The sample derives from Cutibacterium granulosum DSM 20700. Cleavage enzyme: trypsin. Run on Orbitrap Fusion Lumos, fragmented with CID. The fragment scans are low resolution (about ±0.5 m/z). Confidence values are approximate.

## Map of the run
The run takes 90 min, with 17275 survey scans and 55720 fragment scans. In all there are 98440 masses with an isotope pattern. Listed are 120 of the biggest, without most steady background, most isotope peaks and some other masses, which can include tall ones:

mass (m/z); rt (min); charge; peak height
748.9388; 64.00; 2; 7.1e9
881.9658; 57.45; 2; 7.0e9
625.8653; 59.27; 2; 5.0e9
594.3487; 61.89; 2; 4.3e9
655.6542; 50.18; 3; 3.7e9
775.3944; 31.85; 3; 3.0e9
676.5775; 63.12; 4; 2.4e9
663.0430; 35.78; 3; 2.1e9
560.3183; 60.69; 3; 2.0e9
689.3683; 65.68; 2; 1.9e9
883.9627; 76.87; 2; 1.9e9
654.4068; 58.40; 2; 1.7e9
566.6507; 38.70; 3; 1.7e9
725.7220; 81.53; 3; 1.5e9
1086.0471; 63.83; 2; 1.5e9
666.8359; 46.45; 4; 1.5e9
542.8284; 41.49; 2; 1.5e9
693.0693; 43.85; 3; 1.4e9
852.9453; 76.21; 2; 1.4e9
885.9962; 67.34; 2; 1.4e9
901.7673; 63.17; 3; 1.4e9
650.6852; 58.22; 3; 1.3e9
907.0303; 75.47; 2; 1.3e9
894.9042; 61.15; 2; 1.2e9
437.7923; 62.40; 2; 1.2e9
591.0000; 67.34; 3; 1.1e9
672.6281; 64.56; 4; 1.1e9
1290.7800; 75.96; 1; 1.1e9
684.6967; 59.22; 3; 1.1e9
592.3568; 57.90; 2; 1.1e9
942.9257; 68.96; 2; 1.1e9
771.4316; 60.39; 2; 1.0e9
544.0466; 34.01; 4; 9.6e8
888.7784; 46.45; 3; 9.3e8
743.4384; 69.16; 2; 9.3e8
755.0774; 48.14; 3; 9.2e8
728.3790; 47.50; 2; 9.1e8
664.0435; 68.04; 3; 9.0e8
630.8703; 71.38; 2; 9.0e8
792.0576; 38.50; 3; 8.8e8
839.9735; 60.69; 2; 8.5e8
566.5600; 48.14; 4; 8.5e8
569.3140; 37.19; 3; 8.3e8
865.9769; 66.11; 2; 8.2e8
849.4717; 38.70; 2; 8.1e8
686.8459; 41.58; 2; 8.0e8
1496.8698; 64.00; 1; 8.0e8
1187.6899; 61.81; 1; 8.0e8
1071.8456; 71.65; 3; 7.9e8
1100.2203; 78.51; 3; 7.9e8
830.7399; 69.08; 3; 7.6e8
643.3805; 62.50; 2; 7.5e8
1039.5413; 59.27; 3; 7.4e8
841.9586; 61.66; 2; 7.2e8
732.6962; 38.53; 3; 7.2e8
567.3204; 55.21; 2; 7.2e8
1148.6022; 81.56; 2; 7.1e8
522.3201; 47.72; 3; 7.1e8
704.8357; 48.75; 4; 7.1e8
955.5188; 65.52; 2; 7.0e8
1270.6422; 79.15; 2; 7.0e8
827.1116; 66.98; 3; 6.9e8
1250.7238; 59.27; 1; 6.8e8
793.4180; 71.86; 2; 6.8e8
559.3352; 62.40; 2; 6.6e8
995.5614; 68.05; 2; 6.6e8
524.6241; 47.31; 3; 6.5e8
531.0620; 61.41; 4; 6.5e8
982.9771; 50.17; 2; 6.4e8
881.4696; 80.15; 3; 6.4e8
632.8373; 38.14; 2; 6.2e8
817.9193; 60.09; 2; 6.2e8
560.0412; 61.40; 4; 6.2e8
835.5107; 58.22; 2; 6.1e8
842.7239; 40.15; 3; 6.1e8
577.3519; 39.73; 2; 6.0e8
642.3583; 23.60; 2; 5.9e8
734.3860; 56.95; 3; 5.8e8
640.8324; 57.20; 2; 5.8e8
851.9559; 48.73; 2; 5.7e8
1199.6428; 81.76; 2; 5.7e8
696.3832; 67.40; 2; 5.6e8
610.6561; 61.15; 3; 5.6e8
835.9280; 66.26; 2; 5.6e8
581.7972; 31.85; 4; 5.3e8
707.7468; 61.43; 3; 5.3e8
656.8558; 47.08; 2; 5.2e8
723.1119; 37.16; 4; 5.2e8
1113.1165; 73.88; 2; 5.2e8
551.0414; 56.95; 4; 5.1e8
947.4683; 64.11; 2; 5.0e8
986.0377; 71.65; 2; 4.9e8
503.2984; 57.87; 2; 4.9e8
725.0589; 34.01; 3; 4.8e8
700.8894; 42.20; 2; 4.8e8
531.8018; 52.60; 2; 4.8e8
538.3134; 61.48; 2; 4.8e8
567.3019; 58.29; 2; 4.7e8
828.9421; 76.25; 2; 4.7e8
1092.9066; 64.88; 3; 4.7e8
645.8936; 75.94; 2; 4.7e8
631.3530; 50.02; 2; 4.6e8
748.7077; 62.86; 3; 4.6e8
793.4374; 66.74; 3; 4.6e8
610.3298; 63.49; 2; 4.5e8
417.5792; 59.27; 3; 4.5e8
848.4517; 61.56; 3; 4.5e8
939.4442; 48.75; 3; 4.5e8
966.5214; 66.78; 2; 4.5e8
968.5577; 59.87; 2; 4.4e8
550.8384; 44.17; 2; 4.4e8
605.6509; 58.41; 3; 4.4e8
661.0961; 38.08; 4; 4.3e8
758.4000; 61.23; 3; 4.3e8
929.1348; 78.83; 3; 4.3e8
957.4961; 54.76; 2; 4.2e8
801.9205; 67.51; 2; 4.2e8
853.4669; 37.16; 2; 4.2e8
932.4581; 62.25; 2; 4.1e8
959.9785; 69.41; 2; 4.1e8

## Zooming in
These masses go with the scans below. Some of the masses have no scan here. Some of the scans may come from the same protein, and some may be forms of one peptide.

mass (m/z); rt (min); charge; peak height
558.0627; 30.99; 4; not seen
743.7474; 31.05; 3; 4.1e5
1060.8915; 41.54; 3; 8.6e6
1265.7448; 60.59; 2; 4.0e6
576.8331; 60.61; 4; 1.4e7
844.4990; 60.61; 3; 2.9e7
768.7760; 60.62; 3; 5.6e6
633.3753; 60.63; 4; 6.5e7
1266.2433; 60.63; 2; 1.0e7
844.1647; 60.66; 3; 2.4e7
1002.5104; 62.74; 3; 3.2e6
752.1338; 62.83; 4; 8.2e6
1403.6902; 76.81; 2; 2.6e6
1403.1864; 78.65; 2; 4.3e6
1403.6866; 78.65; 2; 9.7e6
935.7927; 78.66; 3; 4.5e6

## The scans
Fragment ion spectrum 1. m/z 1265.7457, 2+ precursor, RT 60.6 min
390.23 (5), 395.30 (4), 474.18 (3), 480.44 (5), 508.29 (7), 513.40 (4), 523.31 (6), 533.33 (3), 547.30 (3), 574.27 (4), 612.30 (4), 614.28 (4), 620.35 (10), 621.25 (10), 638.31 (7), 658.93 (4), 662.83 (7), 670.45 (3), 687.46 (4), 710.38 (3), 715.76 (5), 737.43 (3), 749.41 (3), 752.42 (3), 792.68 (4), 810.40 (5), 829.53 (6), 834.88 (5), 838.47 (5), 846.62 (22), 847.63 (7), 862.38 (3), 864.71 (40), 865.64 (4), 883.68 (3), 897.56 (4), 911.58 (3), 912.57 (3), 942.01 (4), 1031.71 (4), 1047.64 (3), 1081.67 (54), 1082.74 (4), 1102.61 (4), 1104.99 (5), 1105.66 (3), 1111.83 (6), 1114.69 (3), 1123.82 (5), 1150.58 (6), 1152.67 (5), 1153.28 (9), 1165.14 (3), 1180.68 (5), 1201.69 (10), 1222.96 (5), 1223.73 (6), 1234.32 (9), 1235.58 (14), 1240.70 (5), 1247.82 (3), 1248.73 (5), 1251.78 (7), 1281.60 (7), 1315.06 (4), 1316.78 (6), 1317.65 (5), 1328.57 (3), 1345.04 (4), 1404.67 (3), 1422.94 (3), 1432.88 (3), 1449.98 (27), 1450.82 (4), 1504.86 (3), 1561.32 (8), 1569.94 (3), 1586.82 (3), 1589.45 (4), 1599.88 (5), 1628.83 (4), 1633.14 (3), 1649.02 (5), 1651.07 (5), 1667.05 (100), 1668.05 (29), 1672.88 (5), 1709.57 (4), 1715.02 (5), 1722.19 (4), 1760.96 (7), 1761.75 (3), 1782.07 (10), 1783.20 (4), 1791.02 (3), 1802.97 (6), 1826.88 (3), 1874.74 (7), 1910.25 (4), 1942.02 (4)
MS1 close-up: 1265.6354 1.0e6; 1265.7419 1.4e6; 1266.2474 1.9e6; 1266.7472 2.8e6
Peptide: LLPLALKDPGNFAVPSPITSVRPK
Probability: 99%
Source protein: Lysophospholipase (L860_04985, A0A9X5R115)
Labelled peaks: y6 687.46 | y8 897.56 | y10 1081.67 | y11 1180.68 | y15 1569.94 | y16 1667.05 | y17 1782.07 | y18 1910.25 | b5 508.29 | b8 864.71 | b14 1449.98 | y6-17 670.45 | y16-18 1649.02 | b8-18 846.62 | b11-18 1114.69 | b14-17 1432.88 | a5 480.44 | b8 M+1 865.64 | y10 M+1 1082.74 | b14 M+1 1450.82 | y16 M+1 1668.05 | y17 M+1 1783.20

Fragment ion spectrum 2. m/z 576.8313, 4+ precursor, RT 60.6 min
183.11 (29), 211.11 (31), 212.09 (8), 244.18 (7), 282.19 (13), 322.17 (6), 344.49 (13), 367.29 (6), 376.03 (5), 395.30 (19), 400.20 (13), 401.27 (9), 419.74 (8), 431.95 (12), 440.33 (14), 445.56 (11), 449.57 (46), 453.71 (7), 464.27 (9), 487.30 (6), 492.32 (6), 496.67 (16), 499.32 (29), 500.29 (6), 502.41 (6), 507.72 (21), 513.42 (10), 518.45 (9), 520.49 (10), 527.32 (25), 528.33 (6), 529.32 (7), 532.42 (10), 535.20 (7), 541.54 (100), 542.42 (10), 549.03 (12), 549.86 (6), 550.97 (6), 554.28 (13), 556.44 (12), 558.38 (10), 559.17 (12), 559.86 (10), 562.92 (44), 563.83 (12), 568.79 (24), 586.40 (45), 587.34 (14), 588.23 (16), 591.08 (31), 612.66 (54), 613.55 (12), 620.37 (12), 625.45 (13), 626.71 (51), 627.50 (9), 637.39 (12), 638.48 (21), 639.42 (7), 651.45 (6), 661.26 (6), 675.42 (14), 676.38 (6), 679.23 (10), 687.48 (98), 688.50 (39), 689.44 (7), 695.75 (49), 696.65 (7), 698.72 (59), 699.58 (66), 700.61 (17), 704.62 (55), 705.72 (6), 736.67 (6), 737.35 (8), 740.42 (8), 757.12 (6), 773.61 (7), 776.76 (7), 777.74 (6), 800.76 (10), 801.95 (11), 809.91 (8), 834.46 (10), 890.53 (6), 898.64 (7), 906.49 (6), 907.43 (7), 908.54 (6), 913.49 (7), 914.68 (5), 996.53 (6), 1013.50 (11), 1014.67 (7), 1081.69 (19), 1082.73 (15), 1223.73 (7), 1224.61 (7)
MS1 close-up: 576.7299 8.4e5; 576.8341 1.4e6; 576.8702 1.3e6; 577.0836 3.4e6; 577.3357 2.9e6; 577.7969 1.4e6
Against scan 1, the neutral mass is about 226.18 Da lighter. The two peak together, so the shorter may have broken off the longer in the ion source. Shared peaks include scan 1's y6 and y10. Shifted by that mass: scan 1's b5 to 282.19 (b3 here), b8 to 638.48 (b6 here), b14 to 1223.73 (b12 here).
Peptide: PLALKDPGNFAVPSPITSVRPK
Probability: 99%
Source protein: Lysophospholipase (L860_04985, A0A9X5R115)
Labelled peaks: y2 244.18 | y3 400.20 | y4 499.32 | y5 586.40 | y6 687.48 | y6^2 344.49 | y8^2 449.57 | y10 1081.69 | y10^2 541.54 | y11^2 591.08 | y12^2 626.71 | y14^2 757.12 | y16^2 834.46 | y18^3 637.39 | y19^3 675.42 | y20^3 698.72 | b2 211.11 | b3 282.19 | b4 395.30 | b6 638.48 | b9 906.49 | b10^2 527.32 | b11^2 562.92 | b12 1223.73 | b12^2 612.66 | b14^2 704.62 | b6-18 620.37 | a2 183.11 | a4 367.29 | y4 M+1 500.29 | y5 M+1 587.34 | b6 M+1 639.42 | y6 M+1 688.50 | y10 M+1 1082.73 | b12 M+1 1224.61

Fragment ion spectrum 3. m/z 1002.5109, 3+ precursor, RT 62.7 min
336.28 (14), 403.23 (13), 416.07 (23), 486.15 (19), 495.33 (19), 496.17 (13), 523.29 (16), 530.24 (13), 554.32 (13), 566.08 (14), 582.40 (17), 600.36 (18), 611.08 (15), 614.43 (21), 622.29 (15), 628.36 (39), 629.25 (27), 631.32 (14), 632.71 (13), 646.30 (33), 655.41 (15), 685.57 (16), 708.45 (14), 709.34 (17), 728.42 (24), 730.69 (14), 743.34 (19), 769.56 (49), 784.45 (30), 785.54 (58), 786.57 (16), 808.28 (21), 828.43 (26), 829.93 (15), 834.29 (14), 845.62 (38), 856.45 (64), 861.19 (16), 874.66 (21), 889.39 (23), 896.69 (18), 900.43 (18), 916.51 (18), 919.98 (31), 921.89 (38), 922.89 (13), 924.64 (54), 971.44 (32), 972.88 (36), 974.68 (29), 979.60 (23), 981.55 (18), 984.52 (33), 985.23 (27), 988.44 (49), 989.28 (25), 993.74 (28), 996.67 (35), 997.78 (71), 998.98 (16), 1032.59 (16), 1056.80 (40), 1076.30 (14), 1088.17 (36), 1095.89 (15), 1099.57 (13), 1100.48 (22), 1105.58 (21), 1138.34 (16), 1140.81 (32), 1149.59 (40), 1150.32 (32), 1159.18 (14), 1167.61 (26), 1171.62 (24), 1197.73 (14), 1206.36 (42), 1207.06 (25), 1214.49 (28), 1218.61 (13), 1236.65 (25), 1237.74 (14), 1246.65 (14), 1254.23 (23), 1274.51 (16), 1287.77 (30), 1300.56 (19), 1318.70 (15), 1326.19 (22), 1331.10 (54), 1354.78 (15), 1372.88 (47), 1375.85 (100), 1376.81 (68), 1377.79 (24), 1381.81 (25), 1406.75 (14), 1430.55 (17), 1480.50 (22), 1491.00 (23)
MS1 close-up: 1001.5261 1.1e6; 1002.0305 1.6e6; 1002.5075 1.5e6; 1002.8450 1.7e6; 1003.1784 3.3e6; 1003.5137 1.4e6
Peptide: DKTSYLWTGLMHEIYNEPVKNEPIK
Probability: 99%
Source protein: Lysophospholipase (L860_04985, A0A9X5R115)
Labelled peaks: y4 486.15 | y5 600.36 | y6 728.42 | y8 924.64 | y10 1167.61 | y18^2 1056.80 | y19^2 1149.59 | y20^2 1206.36 | y21^2 1287.77 | y22^2 1331.10 | y23^2 1381.81 | y23^3 921.89 | b15^2 919.98 | b24^2 1430.55 | b6 or b12-18^2 708.45 | p-18^3 996.67

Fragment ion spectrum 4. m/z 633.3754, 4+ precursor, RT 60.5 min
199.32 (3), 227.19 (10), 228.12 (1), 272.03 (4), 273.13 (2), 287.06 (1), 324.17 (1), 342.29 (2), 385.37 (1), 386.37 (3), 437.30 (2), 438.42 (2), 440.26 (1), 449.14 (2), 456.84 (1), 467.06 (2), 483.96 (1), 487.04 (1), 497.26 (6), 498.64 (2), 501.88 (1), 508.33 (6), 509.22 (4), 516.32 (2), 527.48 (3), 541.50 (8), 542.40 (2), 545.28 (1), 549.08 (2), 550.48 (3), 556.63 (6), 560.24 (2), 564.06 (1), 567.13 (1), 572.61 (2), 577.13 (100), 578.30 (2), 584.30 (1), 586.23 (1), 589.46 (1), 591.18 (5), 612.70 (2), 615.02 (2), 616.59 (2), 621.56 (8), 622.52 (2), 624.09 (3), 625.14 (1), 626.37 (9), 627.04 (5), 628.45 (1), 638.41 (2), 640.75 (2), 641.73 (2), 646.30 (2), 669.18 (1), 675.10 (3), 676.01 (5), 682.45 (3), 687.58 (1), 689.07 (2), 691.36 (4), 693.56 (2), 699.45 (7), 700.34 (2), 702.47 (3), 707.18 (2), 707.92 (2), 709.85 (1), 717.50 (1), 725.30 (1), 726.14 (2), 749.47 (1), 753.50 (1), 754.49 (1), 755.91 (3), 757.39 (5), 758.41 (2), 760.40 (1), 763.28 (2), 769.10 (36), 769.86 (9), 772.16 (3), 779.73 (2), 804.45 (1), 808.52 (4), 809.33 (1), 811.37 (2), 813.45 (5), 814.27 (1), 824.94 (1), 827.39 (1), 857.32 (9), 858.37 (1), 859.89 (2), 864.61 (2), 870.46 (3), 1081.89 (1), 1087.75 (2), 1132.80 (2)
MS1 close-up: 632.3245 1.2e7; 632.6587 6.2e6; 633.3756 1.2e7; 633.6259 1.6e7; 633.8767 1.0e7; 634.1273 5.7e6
Relative to scan 2, this peptide measures about 226.18 Da heavier. The two peak together, so the shorter may have broken off the longer in the ion source. Recurring here: that scan's y10^2 and y12^2. Shifted by that mass, divided by the ion's charge: scan 2's b3 to 508.33 (b5 here), b4 to 621.56 (b6 here), b9 to 1132.80 (b11 here), b11^2 to 676.01 (b13^2 here).
Peptide: LLPLALKDPGNFAVPSPITSVRPK
Probability: 99%
Source protein: Lysophospholipase (L860_04985, A0A9X5R115)
Labelled peaks: y10^2 541.50 | y12^2 626.37 | y22^3 769.10 | b2 227.19 | b5 508.33 | b6 621.56 | b11 1132.80 | b13^2 676.01 | b17-18^2 857.32 | a2 199.32 | b6 M+1 622.52

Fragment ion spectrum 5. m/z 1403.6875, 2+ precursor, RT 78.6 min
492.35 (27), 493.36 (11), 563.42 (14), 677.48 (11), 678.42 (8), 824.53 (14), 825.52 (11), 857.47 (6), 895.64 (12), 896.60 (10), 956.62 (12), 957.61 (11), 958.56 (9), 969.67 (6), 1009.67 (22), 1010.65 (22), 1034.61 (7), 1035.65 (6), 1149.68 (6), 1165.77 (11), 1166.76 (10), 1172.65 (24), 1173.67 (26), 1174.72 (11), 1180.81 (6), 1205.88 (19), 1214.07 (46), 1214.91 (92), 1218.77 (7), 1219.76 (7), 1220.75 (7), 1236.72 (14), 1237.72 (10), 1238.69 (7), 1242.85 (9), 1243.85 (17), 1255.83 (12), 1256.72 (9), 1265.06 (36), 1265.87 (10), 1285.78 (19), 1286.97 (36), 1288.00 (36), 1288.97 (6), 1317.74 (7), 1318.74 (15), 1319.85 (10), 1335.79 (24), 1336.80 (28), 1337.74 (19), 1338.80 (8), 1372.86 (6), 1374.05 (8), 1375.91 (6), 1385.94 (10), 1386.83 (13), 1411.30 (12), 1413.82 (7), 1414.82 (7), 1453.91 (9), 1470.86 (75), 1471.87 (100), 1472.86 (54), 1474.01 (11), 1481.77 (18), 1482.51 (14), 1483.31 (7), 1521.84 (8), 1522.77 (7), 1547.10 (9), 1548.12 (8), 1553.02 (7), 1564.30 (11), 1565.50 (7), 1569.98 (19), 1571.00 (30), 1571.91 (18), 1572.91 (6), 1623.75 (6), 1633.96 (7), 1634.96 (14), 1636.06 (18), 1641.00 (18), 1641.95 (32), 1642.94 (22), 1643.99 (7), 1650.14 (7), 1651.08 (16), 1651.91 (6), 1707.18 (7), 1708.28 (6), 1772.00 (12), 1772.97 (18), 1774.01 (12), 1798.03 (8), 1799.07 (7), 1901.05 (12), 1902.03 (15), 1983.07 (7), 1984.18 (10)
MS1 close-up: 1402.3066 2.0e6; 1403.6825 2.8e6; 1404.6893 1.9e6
Peptide: FMTPGMIQQMAVGQ(+0.98)LYNAFNAPTFK
Probability: 45%
Could also be: FMTPGMIQQ(+0.98)MAVGQLYNAFNAPTFK (35%); FMTPGMIQ(+0.98)QMAVGQLYNAFNAPTFK (5%)
Source protein: Lysophospholipase (L860_04985, A0A9X5R115)
Labelled peaks (best match): y4 492.35 | y5 563.42 | y6 677.48 | y7 824.53 | y8 895.64 | y9 1009.67 | y10 1172.65 | y11 1285.78 | y13 1471.87 | y14 1571.00 | y15 1641.95 | y16 1772.97 | y17 1901.05 | y22^2 1214.07 | y23^2 1265.06 | b9 1034.61 | b11 1236.72 | b12 1335.79 | b14 1521.84 | b15 1634.96 | b16 1798.03 | b18 1983.07 | y14-18 1553.02 | y23-18^2 1255.83 | b11-18 1218.77 | b11-17 1219.76 | b12-18 1317.74 | b12-17 1318.74 | b10 or y21^2 1165.77 | y4 M+1 493.36 | b9 M+1 1035.65 | b11-17 M+1 1220.75 | b11 M+1 1237.72 | b12-17 M+1 1319.85 | y13 M+1 1472.86 | b14 M+1 1522.77 | y14 M+1 1571.91 | b15 M+1 1636.06 | y15 M+1 1642.94 | y16 M+1 1774.01 | b16 M+1 1799.07 | y17 M+1 1902.03 | b18 M+1 1984.18

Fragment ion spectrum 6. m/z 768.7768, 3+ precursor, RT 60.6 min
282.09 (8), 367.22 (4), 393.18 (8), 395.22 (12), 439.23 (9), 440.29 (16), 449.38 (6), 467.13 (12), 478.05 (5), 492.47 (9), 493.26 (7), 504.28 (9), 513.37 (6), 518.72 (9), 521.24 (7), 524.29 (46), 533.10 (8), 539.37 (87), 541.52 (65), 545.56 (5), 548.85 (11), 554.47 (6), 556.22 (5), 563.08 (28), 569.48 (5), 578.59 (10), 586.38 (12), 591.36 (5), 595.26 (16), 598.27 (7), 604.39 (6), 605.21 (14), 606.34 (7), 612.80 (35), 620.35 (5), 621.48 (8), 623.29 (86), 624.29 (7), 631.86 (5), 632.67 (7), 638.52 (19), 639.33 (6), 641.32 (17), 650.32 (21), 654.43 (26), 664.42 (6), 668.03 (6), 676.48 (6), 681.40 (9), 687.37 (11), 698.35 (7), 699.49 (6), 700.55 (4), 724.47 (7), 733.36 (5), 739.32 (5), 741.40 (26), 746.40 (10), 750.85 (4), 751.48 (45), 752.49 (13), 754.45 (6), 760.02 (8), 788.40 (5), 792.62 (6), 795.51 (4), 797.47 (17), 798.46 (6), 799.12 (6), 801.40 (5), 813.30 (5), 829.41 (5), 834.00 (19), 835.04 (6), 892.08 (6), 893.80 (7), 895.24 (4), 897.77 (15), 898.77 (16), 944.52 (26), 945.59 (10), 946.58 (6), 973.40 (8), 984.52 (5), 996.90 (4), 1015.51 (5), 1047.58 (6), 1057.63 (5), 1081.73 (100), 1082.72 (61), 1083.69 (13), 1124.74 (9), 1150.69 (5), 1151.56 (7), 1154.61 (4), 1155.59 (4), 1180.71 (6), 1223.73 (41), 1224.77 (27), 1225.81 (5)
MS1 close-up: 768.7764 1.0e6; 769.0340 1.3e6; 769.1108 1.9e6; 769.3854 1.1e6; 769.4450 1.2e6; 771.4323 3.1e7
Same neutral mass as scan 2, at another charge and at about the same time. Shared peaks include scan 2's b11^2, b12, b12^2, y5, y6, y10, y10^2 and y16^2.
Peptide: PLALKDPGNFAVPSPITSVRPK
Probability: 99%
Source protein: Lysophospholipase (L860_04985, A0A9X5R115)
Labelled peaks: y5 586.38 | y6 687.37 | y8 897.77 | y10 1081.73 | y10^2 541.52 | y11 1180.71 | y13^3 467.13 | y15^3 524.29 | y16^2 834.00 | b3 282.09 | b4 395.22 | b6 638.52 | b8 792.62 | b11 1124.74 | b11^2 563.08 | b12 1223.73 | b12^2 612.80 | b6-17 621.48 | b6 M+1 639.33 | y10 M+1 1082.72 | b12 M+1 1224.77

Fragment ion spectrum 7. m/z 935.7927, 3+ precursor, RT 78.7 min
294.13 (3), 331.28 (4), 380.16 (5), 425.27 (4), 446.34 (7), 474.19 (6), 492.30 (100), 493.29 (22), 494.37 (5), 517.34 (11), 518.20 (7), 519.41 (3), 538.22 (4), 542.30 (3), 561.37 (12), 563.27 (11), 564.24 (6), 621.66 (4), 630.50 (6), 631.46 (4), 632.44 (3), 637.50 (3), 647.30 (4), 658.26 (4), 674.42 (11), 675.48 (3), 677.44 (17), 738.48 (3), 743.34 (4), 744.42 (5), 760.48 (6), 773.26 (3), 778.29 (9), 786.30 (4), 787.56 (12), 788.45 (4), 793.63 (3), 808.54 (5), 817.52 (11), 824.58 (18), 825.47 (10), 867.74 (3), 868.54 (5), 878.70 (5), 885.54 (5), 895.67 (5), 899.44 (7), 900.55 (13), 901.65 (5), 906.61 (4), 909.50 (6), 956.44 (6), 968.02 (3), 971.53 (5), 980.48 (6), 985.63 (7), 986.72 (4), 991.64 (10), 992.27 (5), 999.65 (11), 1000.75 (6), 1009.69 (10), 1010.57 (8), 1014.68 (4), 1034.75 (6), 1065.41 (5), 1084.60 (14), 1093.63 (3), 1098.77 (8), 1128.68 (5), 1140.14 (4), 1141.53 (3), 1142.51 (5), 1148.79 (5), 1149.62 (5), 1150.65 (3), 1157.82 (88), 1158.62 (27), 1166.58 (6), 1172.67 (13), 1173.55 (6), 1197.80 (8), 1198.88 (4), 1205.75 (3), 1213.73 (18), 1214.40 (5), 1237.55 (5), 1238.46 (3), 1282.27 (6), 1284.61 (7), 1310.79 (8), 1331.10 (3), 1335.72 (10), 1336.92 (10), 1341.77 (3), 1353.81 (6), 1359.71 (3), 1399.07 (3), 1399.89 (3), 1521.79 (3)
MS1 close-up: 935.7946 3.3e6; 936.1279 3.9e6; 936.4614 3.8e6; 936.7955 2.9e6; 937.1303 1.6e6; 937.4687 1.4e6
Peptide: FMTPGMIQQMAVGQLYNAFNAPTFK
Probability: 99%
Source protein: Lysophospholipase (L860_04985, A0A9X5R115)
Labelled peaks: y2 294.13 | y4 492.30 | y5 563.27 | y6 677.44 | y7 824.58 | y8 895.67 | y9 1009.69 | y10 1172.67 | y18^2 1014.68 | y22^2 1213.73 | b3 380.16 | b7 778.29 | b8 906.61 | b12 1335.72 | b15^2 817.52 | b21^2 1157.82 | b6-18 647.30 | b18^2 or y9-18 991.64 | y4 M+1 493.29 | y7 M+1 825.47 | y9 M+1 1010.57 | y10 M+1 1173.55 | b12 M+1 1336.92

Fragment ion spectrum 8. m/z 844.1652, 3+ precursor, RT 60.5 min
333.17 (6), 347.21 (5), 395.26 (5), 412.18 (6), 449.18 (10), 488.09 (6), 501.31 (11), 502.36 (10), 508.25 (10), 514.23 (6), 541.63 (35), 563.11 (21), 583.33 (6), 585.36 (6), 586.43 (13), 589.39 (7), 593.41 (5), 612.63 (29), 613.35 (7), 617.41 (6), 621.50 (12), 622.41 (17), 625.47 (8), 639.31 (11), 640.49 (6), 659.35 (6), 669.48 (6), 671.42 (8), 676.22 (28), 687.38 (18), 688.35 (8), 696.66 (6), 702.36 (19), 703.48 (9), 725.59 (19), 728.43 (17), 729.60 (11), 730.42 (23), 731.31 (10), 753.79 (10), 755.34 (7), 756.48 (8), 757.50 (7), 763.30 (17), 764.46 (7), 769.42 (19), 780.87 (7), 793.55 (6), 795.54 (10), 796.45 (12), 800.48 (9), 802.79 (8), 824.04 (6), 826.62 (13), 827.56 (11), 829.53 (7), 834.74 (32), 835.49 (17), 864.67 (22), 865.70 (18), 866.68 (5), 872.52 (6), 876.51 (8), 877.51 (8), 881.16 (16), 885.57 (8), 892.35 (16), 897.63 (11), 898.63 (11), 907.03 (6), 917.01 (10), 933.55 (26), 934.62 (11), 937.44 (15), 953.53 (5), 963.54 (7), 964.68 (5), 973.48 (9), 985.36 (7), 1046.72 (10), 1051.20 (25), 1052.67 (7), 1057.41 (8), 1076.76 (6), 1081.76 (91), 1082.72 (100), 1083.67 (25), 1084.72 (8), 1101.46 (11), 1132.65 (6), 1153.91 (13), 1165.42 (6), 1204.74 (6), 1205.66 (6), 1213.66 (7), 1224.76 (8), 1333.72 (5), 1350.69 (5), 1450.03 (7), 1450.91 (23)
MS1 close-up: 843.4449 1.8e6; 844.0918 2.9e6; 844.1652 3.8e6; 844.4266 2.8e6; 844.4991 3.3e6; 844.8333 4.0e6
Same neutral mass as scan 4, in a different charge state and at about the same time. Shared peaks include that scan's b5, b6, b11, b13^2 and y10^2.
Peptide: LLPLALKDPGNFAVPSPITSVRPK
Probability: 99%
Source protein: Lysophospholipase (L860_04985, A0A9X5R115)
Labelled peaks: y5 586.43 | y6 687.38 | y7 800.48 | y8 897.63 | y10 1081.76 | y10^2 541.63 | b5 508.25 | b6 621.50 | b8 864.67 | b11 1132.65 | b13^2 676.22 | b14 1450.03 | b14^2 725.59 | b19^2 973.48 | y6 M+1 688.35

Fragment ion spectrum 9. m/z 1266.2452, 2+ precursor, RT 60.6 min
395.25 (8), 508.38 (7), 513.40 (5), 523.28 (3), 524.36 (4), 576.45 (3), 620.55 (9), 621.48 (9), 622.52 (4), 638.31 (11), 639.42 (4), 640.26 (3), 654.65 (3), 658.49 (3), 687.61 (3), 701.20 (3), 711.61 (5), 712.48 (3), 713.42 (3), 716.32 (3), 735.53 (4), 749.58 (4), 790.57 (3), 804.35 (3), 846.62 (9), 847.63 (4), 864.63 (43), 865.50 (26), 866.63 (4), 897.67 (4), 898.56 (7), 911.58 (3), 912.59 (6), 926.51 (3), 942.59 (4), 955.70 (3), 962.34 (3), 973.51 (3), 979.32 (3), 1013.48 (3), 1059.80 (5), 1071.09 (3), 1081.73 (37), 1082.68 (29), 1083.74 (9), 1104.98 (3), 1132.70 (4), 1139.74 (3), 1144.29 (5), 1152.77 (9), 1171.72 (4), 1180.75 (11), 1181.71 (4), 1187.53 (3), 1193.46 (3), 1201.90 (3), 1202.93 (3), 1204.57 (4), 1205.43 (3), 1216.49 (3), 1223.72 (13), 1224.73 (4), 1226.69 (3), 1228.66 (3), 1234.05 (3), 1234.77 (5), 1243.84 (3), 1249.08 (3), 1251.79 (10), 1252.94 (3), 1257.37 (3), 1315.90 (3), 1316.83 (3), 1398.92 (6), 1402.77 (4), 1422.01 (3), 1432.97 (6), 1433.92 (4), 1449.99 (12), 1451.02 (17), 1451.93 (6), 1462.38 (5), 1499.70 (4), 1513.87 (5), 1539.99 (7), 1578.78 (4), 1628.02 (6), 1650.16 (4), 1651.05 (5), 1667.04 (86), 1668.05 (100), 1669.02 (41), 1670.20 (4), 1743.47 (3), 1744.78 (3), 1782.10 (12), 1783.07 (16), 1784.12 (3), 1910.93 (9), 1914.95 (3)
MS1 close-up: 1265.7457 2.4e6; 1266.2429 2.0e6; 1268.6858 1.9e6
Peptide: LLPLALKDPGNFAVPSPITSVRPK as its M+1 isotope
Probability: 65%
Could also be: LLPLALKDPGN(+0.98)FAVPSPITSVRPK (35%)
A deamidated peptide is hard to tell from a heavier isotope of the unmodified one.
Source protein: Lysophospholipase (L860_04985, A0A9X5R115)
Labelled peaks (best match): y6 687.61 | y8 897.67 | y10 1081.73 | y11 1180.75 | y12 1251.79 | y13 1398.92 | y16 1667.04 | y17 1782.10 | y18^2 955.70 | y22^2 1152.77 | b5 508.38 | b6 621.48 | b7 749.58 | b8 864.63 | b11 1132.70 | b14 1449.99 | y12-17 1234.77 | b8-18 846.62 | b14-17 1432.97 | b6 M+1 622.52 | b8 M+1 865.50 | y10 M+1 1082.68 | y11 M+1 1181.71 | y12 M+1 1252.94 | b14-17 M+1 1433.92 | y16 M+1 1668.05 | y17 M+1 1783.07

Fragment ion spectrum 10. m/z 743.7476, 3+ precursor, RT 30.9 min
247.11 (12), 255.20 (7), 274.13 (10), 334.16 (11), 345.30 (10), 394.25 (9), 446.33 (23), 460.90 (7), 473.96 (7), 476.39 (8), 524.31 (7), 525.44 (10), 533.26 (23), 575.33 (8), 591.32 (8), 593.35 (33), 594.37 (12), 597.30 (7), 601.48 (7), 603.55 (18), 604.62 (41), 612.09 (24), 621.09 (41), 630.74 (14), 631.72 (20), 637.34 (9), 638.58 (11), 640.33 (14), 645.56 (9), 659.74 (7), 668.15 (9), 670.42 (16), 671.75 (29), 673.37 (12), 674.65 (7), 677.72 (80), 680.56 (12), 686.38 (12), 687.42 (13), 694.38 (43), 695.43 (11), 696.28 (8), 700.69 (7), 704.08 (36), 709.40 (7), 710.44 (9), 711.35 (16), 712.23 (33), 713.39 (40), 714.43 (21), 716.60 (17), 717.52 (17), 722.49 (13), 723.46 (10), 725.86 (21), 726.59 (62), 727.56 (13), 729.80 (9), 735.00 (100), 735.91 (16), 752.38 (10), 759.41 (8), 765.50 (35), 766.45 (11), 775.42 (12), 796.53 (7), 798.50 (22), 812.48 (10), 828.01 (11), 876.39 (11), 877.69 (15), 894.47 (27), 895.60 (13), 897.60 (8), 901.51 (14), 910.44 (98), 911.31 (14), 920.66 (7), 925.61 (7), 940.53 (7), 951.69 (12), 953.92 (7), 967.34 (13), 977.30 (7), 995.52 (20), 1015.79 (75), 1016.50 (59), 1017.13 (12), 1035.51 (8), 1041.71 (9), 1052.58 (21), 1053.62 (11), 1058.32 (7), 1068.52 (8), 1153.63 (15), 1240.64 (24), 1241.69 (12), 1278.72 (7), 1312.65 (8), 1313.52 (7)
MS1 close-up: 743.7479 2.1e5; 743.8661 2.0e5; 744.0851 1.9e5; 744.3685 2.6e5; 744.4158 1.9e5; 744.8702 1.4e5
Peptide: AKPNPTTKLPLQQVTSYQSK
Probability: 99%
Source protein: Lysophospholipase (L860_04985, A0A9X5R115)
Labelled peaks: y6 713.39 | y7 812.48 | y8 940.53 | y9 1068.52 | y11 1278.72 | y11^2 640.33 | y16^2 910.44 | y17^2 967.34 | y18^2 1015.79 | y18^3 677.72 | b7 710.44 | b9 951.69 | b9^2 476.39 | b12^2 645.56 | b13^2 709.40 | b4-17 394.25 | b17-18^2 925.61 | y6 M+1 714.43

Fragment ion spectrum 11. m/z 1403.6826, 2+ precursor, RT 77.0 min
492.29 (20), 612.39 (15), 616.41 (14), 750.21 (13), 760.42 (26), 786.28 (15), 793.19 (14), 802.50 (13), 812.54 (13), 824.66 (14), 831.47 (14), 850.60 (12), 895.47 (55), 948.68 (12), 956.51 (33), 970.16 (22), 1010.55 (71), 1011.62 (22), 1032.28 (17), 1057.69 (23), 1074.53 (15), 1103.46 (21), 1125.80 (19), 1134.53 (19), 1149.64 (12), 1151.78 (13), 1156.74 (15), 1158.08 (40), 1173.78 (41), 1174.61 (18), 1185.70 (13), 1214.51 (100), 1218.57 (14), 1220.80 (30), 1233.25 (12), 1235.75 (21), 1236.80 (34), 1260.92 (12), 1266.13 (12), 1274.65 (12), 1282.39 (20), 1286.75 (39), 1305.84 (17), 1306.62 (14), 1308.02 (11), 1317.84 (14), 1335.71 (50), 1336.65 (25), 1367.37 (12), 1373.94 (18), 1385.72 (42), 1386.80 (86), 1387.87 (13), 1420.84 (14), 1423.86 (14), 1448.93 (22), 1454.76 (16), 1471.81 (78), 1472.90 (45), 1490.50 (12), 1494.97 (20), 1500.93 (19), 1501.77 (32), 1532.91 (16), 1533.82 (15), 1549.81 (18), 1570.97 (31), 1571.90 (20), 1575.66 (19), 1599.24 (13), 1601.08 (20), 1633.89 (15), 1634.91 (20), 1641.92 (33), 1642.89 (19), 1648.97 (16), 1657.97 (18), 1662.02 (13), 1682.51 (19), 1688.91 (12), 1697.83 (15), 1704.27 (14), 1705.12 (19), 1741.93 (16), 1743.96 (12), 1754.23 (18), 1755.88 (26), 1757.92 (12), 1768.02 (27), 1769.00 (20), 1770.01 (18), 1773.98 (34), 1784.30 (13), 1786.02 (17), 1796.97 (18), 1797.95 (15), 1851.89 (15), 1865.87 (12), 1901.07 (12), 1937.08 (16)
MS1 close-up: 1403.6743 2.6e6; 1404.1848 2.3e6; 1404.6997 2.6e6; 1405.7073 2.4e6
Against scan 7, the neutral mass is about 0.99 Da heavier. Recurring here: scan 7's b12, y4 and y8.
Peptide: FMTPGMIQQMAVGQLYN(+0.98)AFNAPTFK
Probability: 90%
Source protein: Lysophospholipase (L860_04985, A0A9X5R115)
Labelled peaks: y4 492.29 | y8 895.47 | y9 1010.55 | y10 1173.78 | y11 1286.75 | y13 1471.81 | y14 1570.97 | y15 1641.92 | y17 1901.07 | y22^2 1214.51 | b11 1236.80 | b12 1335.71 | b15 1633.89 | b16 1796.97 | y13-17 1454.76 | y16-17 1755.88 | b7-18 760.42 | b11-18 1218.57 | y9 M+1 1011.62 | y10 M+1 1174.61 | b12 M+1 1336.65 | y13 M+1 1472.90 | y14 M+1 1571.90 | y15 M+1 1642.89 | b16 M+1 1797.95

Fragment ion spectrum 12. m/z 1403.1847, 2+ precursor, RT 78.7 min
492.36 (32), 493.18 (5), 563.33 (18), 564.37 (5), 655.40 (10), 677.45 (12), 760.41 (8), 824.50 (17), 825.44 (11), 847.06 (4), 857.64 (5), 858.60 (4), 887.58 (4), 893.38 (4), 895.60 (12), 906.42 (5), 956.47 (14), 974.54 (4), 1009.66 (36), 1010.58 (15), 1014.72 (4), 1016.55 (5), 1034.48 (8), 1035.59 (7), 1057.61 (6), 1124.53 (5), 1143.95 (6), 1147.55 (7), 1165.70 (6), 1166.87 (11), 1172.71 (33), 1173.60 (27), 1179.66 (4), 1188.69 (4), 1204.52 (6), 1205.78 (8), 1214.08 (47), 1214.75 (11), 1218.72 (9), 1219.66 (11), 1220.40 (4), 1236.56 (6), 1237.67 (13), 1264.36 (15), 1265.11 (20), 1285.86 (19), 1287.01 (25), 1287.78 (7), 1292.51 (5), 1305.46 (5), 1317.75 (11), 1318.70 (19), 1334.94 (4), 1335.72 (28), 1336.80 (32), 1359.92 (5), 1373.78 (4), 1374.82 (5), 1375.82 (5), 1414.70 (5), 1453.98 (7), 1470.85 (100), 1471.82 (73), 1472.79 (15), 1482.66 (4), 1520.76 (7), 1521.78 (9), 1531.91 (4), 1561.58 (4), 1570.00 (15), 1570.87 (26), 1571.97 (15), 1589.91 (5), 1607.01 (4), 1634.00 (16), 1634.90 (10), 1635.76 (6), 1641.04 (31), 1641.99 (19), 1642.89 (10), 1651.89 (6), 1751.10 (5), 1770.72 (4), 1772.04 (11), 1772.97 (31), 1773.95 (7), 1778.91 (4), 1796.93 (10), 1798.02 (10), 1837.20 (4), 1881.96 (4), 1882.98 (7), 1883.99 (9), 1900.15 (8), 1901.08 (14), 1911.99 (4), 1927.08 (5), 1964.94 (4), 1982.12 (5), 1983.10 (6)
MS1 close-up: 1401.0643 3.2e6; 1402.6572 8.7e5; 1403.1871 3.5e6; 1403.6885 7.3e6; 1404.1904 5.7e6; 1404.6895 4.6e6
Same neutral mass as scan 7, at another charge and at about the same time. Recurring here: scan 7's y5, y6, y7, y8, y9, y10, y18^2 and y22^2.
Peptide: FMTPGMIQQMAVGQLYNAFNAPTFK
Probability: 99%
Source protein: Lysophospholipase (L860_04985, A0A9X5R115)
Labelled peaks: y4 492.36 | y5 563.33 | y6 677.45 | y7 824.50 | y8 895.60 | y9 1009.66 | y10 1172.71 | y11 1285.86 | y13 1470.85 | y14 1570.00 | y15 1641.04 | y16 1772.04 | y17 1900.15 | y18^2 1014.72 | y22^2 1214.08 | y23^2 1264.36 | b8 906.42 | b9 1034.48 | b10 1165.70 | b11 1236.56 | b12 1335.72 | b14 1520.76 | b15 1634.00 | b16 1796.93 | b18 1982.12 | y13-17 1453.98 | y17-18 1881.96 | b7-18 760.41 | b9-18 1016.55 | b10-18 1147.55 | b11-18 1218.72 | b11-17 1219.66 | b12-18 1317.75 | b12-17 1318.70 | b13-18 1374.82 | b13-17 1375.82 | b16-18 1778.91 | b18-17 1964.94 | y4 M+1 493.18 | y5 M+1 564.37 | y7 M+1 825.44 | y9 M+1 1010.58 | b9 M+1 1035.59 | y10 M+1 1173.60 | y13 M+1 1471.82 | b15 M+1 1634.90 | y15 M+1 1641.99 | b16 M+1 1798.02 | b18 M+1 1983.10

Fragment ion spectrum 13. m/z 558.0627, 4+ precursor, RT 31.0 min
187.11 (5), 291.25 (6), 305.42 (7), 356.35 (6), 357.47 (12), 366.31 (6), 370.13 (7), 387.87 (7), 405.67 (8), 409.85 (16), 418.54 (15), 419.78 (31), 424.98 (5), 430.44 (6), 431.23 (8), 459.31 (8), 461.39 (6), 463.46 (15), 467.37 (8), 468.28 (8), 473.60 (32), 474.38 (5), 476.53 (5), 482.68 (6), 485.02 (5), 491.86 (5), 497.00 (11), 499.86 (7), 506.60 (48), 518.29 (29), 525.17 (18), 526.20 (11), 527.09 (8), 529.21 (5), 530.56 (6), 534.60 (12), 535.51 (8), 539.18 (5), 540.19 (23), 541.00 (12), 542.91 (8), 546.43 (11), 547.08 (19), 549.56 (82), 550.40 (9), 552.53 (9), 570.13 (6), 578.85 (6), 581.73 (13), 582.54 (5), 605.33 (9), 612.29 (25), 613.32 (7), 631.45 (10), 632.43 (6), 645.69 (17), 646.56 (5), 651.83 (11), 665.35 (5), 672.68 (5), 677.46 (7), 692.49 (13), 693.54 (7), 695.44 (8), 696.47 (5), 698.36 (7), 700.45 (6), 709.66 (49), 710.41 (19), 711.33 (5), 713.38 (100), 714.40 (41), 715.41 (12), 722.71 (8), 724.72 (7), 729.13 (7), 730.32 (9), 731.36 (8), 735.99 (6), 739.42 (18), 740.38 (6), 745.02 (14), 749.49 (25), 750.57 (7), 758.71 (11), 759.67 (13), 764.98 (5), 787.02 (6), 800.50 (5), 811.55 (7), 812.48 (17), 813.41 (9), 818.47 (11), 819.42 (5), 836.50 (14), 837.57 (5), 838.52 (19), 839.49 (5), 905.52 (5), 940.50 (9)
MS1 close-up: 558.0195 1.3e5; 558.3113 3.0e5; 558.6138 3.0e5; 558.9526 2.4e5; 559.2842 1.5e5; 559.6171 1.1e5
Same neutral mass as scan 10, at another charge and at about the same time. The peaks in common include that scan's b7, b12^2, b13^2, y6, y7 and y8.
Peptide: AKPNPTTKLPLQQVTSYQSK
Probability: 99%
Source protein: Lysophospholipase (L860_04985, A0A9X5R115)
Labelled peaks: y5 612.29 | y6 713.38 | y7 812.48 | y8 940.50 | b7 710.41 | b8 838.52 | b8^2 419.78 | b11^2 581.73 | b12^2 645.69 | b13^2 709.66 | b13^3 473.60 | b14^3 506.60 | b7-18 692.49 | y4 or b10^2 525.17 | y5 M+1 613.32 | b7-18 M+1 693.54 | b7 M+1 711.33 | y6 M+1 714.40 | y7 M+1 813.41 | b8 M+1 839.49

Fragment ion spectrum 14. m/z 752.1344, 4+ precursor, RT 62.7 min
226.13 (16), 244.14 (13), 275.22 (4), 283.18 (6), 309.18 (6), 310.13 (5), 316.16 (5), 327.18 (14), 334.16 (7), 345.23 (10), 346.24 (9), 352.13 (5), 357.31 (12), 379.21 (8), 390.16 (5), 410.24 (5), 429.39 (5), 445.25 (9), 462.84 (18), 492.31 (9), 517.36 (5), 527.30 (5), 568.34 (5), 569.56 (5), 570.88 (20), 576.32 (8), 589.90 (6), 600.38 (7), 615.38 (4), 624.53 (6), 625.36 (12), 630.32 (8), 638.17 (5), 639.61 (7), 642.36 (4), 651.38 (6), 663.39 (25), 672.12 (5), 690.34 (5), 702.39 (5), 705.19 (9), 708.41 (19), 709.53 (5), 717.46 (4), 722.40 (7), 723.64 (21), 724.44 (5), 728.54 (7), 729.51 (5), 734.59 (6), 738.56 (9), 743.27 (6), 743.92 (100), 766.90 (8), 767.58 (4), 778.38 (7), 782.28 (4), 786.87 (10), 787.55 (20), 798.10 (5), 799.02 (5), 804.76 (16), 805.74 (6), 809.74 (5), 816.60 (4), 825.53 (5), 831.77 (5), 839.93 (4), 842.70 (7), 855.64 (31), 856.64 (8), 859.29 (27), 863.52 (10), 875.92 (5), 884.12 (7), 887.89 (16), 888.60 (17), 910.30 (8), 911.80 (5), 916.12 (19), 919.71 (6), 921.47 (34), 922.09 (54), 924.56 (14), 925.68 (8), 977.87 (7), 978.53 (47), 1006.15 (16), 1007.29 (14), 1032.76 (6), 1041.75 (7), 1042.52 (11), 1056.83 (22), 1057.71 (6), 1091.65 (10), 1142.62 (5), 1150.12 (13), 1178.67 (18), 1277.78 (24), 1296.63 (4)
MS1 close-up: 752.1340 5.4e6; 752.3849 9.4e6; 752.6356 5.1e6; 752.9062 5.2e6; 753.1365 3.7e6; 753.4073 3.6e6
The same neutral mass as scan 3, in a different charge state and at about the same time. Shared peaks include that scan's y5, y6, y8 and y18^2.
Peptide: DKTSYLWTGLMHEIYNEPVKNEPIK
Probability: 99%
Source protein: Lysophospholipase (L860_04985, A0A9X5R115)
Labelled peaks: y3 357.31 | y5 600.38 | y6 728.54 | y8 924.56 | y8^2 462.84 | y12^2 722.40 | y13^2 786.87 | y14^2 855.64 | y14^3 570.88 | y17^2 1006.15 | y18^2 1056.83 | y20^3 804.76 | y22^3 887.89 | b2 244.14 | b3 345.23 | b6 708.41 | b11 1296.63 | b12^2 717.46 | b2-18 226.13 | b3-18 327.18 | b6-18 690.34 | b8-17 978.53 | b6 M+1 709.53 | y8 M+1 925.68

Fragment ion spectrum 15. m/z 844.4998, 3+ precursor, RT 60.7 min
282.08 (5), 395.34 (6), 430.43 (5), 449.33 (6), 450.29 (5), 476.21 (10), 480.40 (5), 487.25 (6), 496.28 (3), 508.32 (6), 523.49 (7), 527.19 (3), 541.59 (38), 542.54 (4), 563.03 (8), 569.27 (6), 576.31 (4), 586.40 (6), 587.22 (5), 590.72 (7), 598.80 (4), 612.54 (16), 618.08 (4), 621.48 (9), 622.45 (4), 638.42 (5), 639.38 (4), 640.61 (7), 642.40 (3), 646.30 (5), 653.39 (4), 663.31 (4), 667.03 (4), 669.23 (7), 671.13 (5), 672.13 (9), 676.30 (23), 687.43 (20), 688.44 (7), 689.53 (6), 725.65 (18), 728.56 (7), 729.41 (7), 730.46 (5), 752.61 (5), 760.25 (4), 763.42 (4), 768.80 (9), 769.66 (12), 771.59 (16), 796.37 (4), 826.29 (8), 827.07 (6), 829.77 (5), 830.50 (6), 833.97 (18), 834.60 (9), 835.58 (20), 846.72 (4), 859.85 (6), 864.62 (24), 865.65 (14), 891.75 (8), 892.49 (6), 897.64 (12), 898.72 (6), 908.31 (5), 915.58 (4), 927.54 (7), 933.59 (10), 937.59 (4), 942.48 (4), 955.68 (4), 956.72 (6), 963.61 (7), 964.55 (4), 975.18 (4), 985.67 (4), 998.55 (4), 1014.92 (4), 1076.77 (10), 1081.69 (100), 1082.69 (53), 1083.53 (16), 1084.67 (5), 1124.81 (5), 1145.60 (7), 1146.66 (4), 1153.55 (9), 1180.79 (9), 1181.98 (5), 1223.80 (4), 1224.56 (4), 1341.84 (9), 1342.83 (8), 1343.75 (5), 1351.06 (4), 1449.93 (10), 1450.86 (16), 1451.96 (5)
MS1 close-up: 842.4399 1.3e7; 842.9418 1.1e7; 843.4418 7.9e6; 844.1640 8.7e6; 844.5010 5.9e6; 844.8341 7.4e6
Peptide: LLPLALKDPGNFAVPSPITSVRPK as its M+1 isotope
Probability: 90%
Source protein: Lysophospholipase (L860_04985, A0A9X5R115)
Labelled peaks: y5 586.40 | y6 687.43 | y8 897.64 | y10 1081.69 | y10^2 541.59 | y11 1180.79 | y16^2 833.97 | y18^2 955.68 | y22^3 768.80 | b5 508.32 | b6 621.48 | b8 864.62 | b12^2 640.61 | b13^2 676.30 | b14 1449.93 | b14^2 725.65 | a9 933.59 | b6 M+1 622.45 | y6 M+1 688.44 | b8 M+1 865.65 | y8 M+1 898.72 | y10 M+1 1082.69 | y11 M+1 1181.98

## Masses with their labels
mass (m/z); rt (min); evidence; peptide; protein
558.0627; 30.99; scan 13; AKPNPTTKLPLQQVTSYQSK; Lysophospholipase (A0A9X5R115)
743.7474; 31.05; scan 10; AKPNPTTKLPLQQVTSYQSK; Lysophospholipase (A0A9X5R115)
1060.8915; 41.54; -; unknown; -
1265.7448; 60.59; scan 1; LLPLALKDPGNFAVPSPITSVRPK; Lysophospholipase (A0A9X5R115)
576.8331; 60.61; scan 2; PLALKDPGNFAVPSPITSVRPK; Lysophospholipase (A0A9X5R115)
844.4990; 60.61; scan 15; LLPLALKDPGNFAVPSPITSVRPK as its M+1 isotope; Lysophospholipase (A0A9X5R115)
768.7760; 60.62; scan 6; PLALKDPGNFAVPSPITSVRPK; Lysophospholipase (A0A9X5R115)
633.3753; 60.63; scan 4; LLPLALKDPGNFAVPSPITSVRPK; Lysophospholipase (A0A9X5R115)
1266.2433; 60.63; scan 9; LLPLALKDPGNFAVPSPITSVRPK as its M+1 isotope (uncertain); Lysophospholipase (A0A9X5R115)
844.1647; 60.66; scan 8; LLPLALKDPGNFAVPSPITSVRPK; Lysophospholipase (A0A9X5R115)
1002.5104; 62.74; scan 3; DKTSYLWTGLMHEIYNEPVKNEPIK; Lysophospholipase (A0A9X5R115)
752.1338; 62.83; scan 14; DKTSYLWTGLMHEIYNEPVKNEPIK; Lysophospholipase (A0A9X5R115)
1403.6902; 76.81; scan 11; FMTPGMIQQMAVGQLYN(+0.98)AFNAPTFK; Lysophospholipase (A0A9X5R115)
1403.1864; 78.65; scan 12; FMTPGMIQQMAVGQLYNAFNAPTFK; Lysophospholipase (A0A9X5R115)
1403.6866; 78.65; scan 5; FMTPGMIQQMAVGQ(+0.98)LYNAFNAPTFK (uncertain); Lysophospholipase (A0A9X5R115)
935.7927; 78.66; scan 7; FMTPGMIQQMAVGQLYNAFNAPTFK; Lysophospholipase (A0A9X5R115)

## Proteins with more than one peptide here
- Scans 1, 2, 3, 4, 5, 6, 7, 8, 9, 10, 11, 12, 13, 14 and 15: 5 peptides of Lysophospholipase (L860_04985, A0A9X5R115). These scans cover residues 213-256, 285-309 and 339-363 of its 374 residues.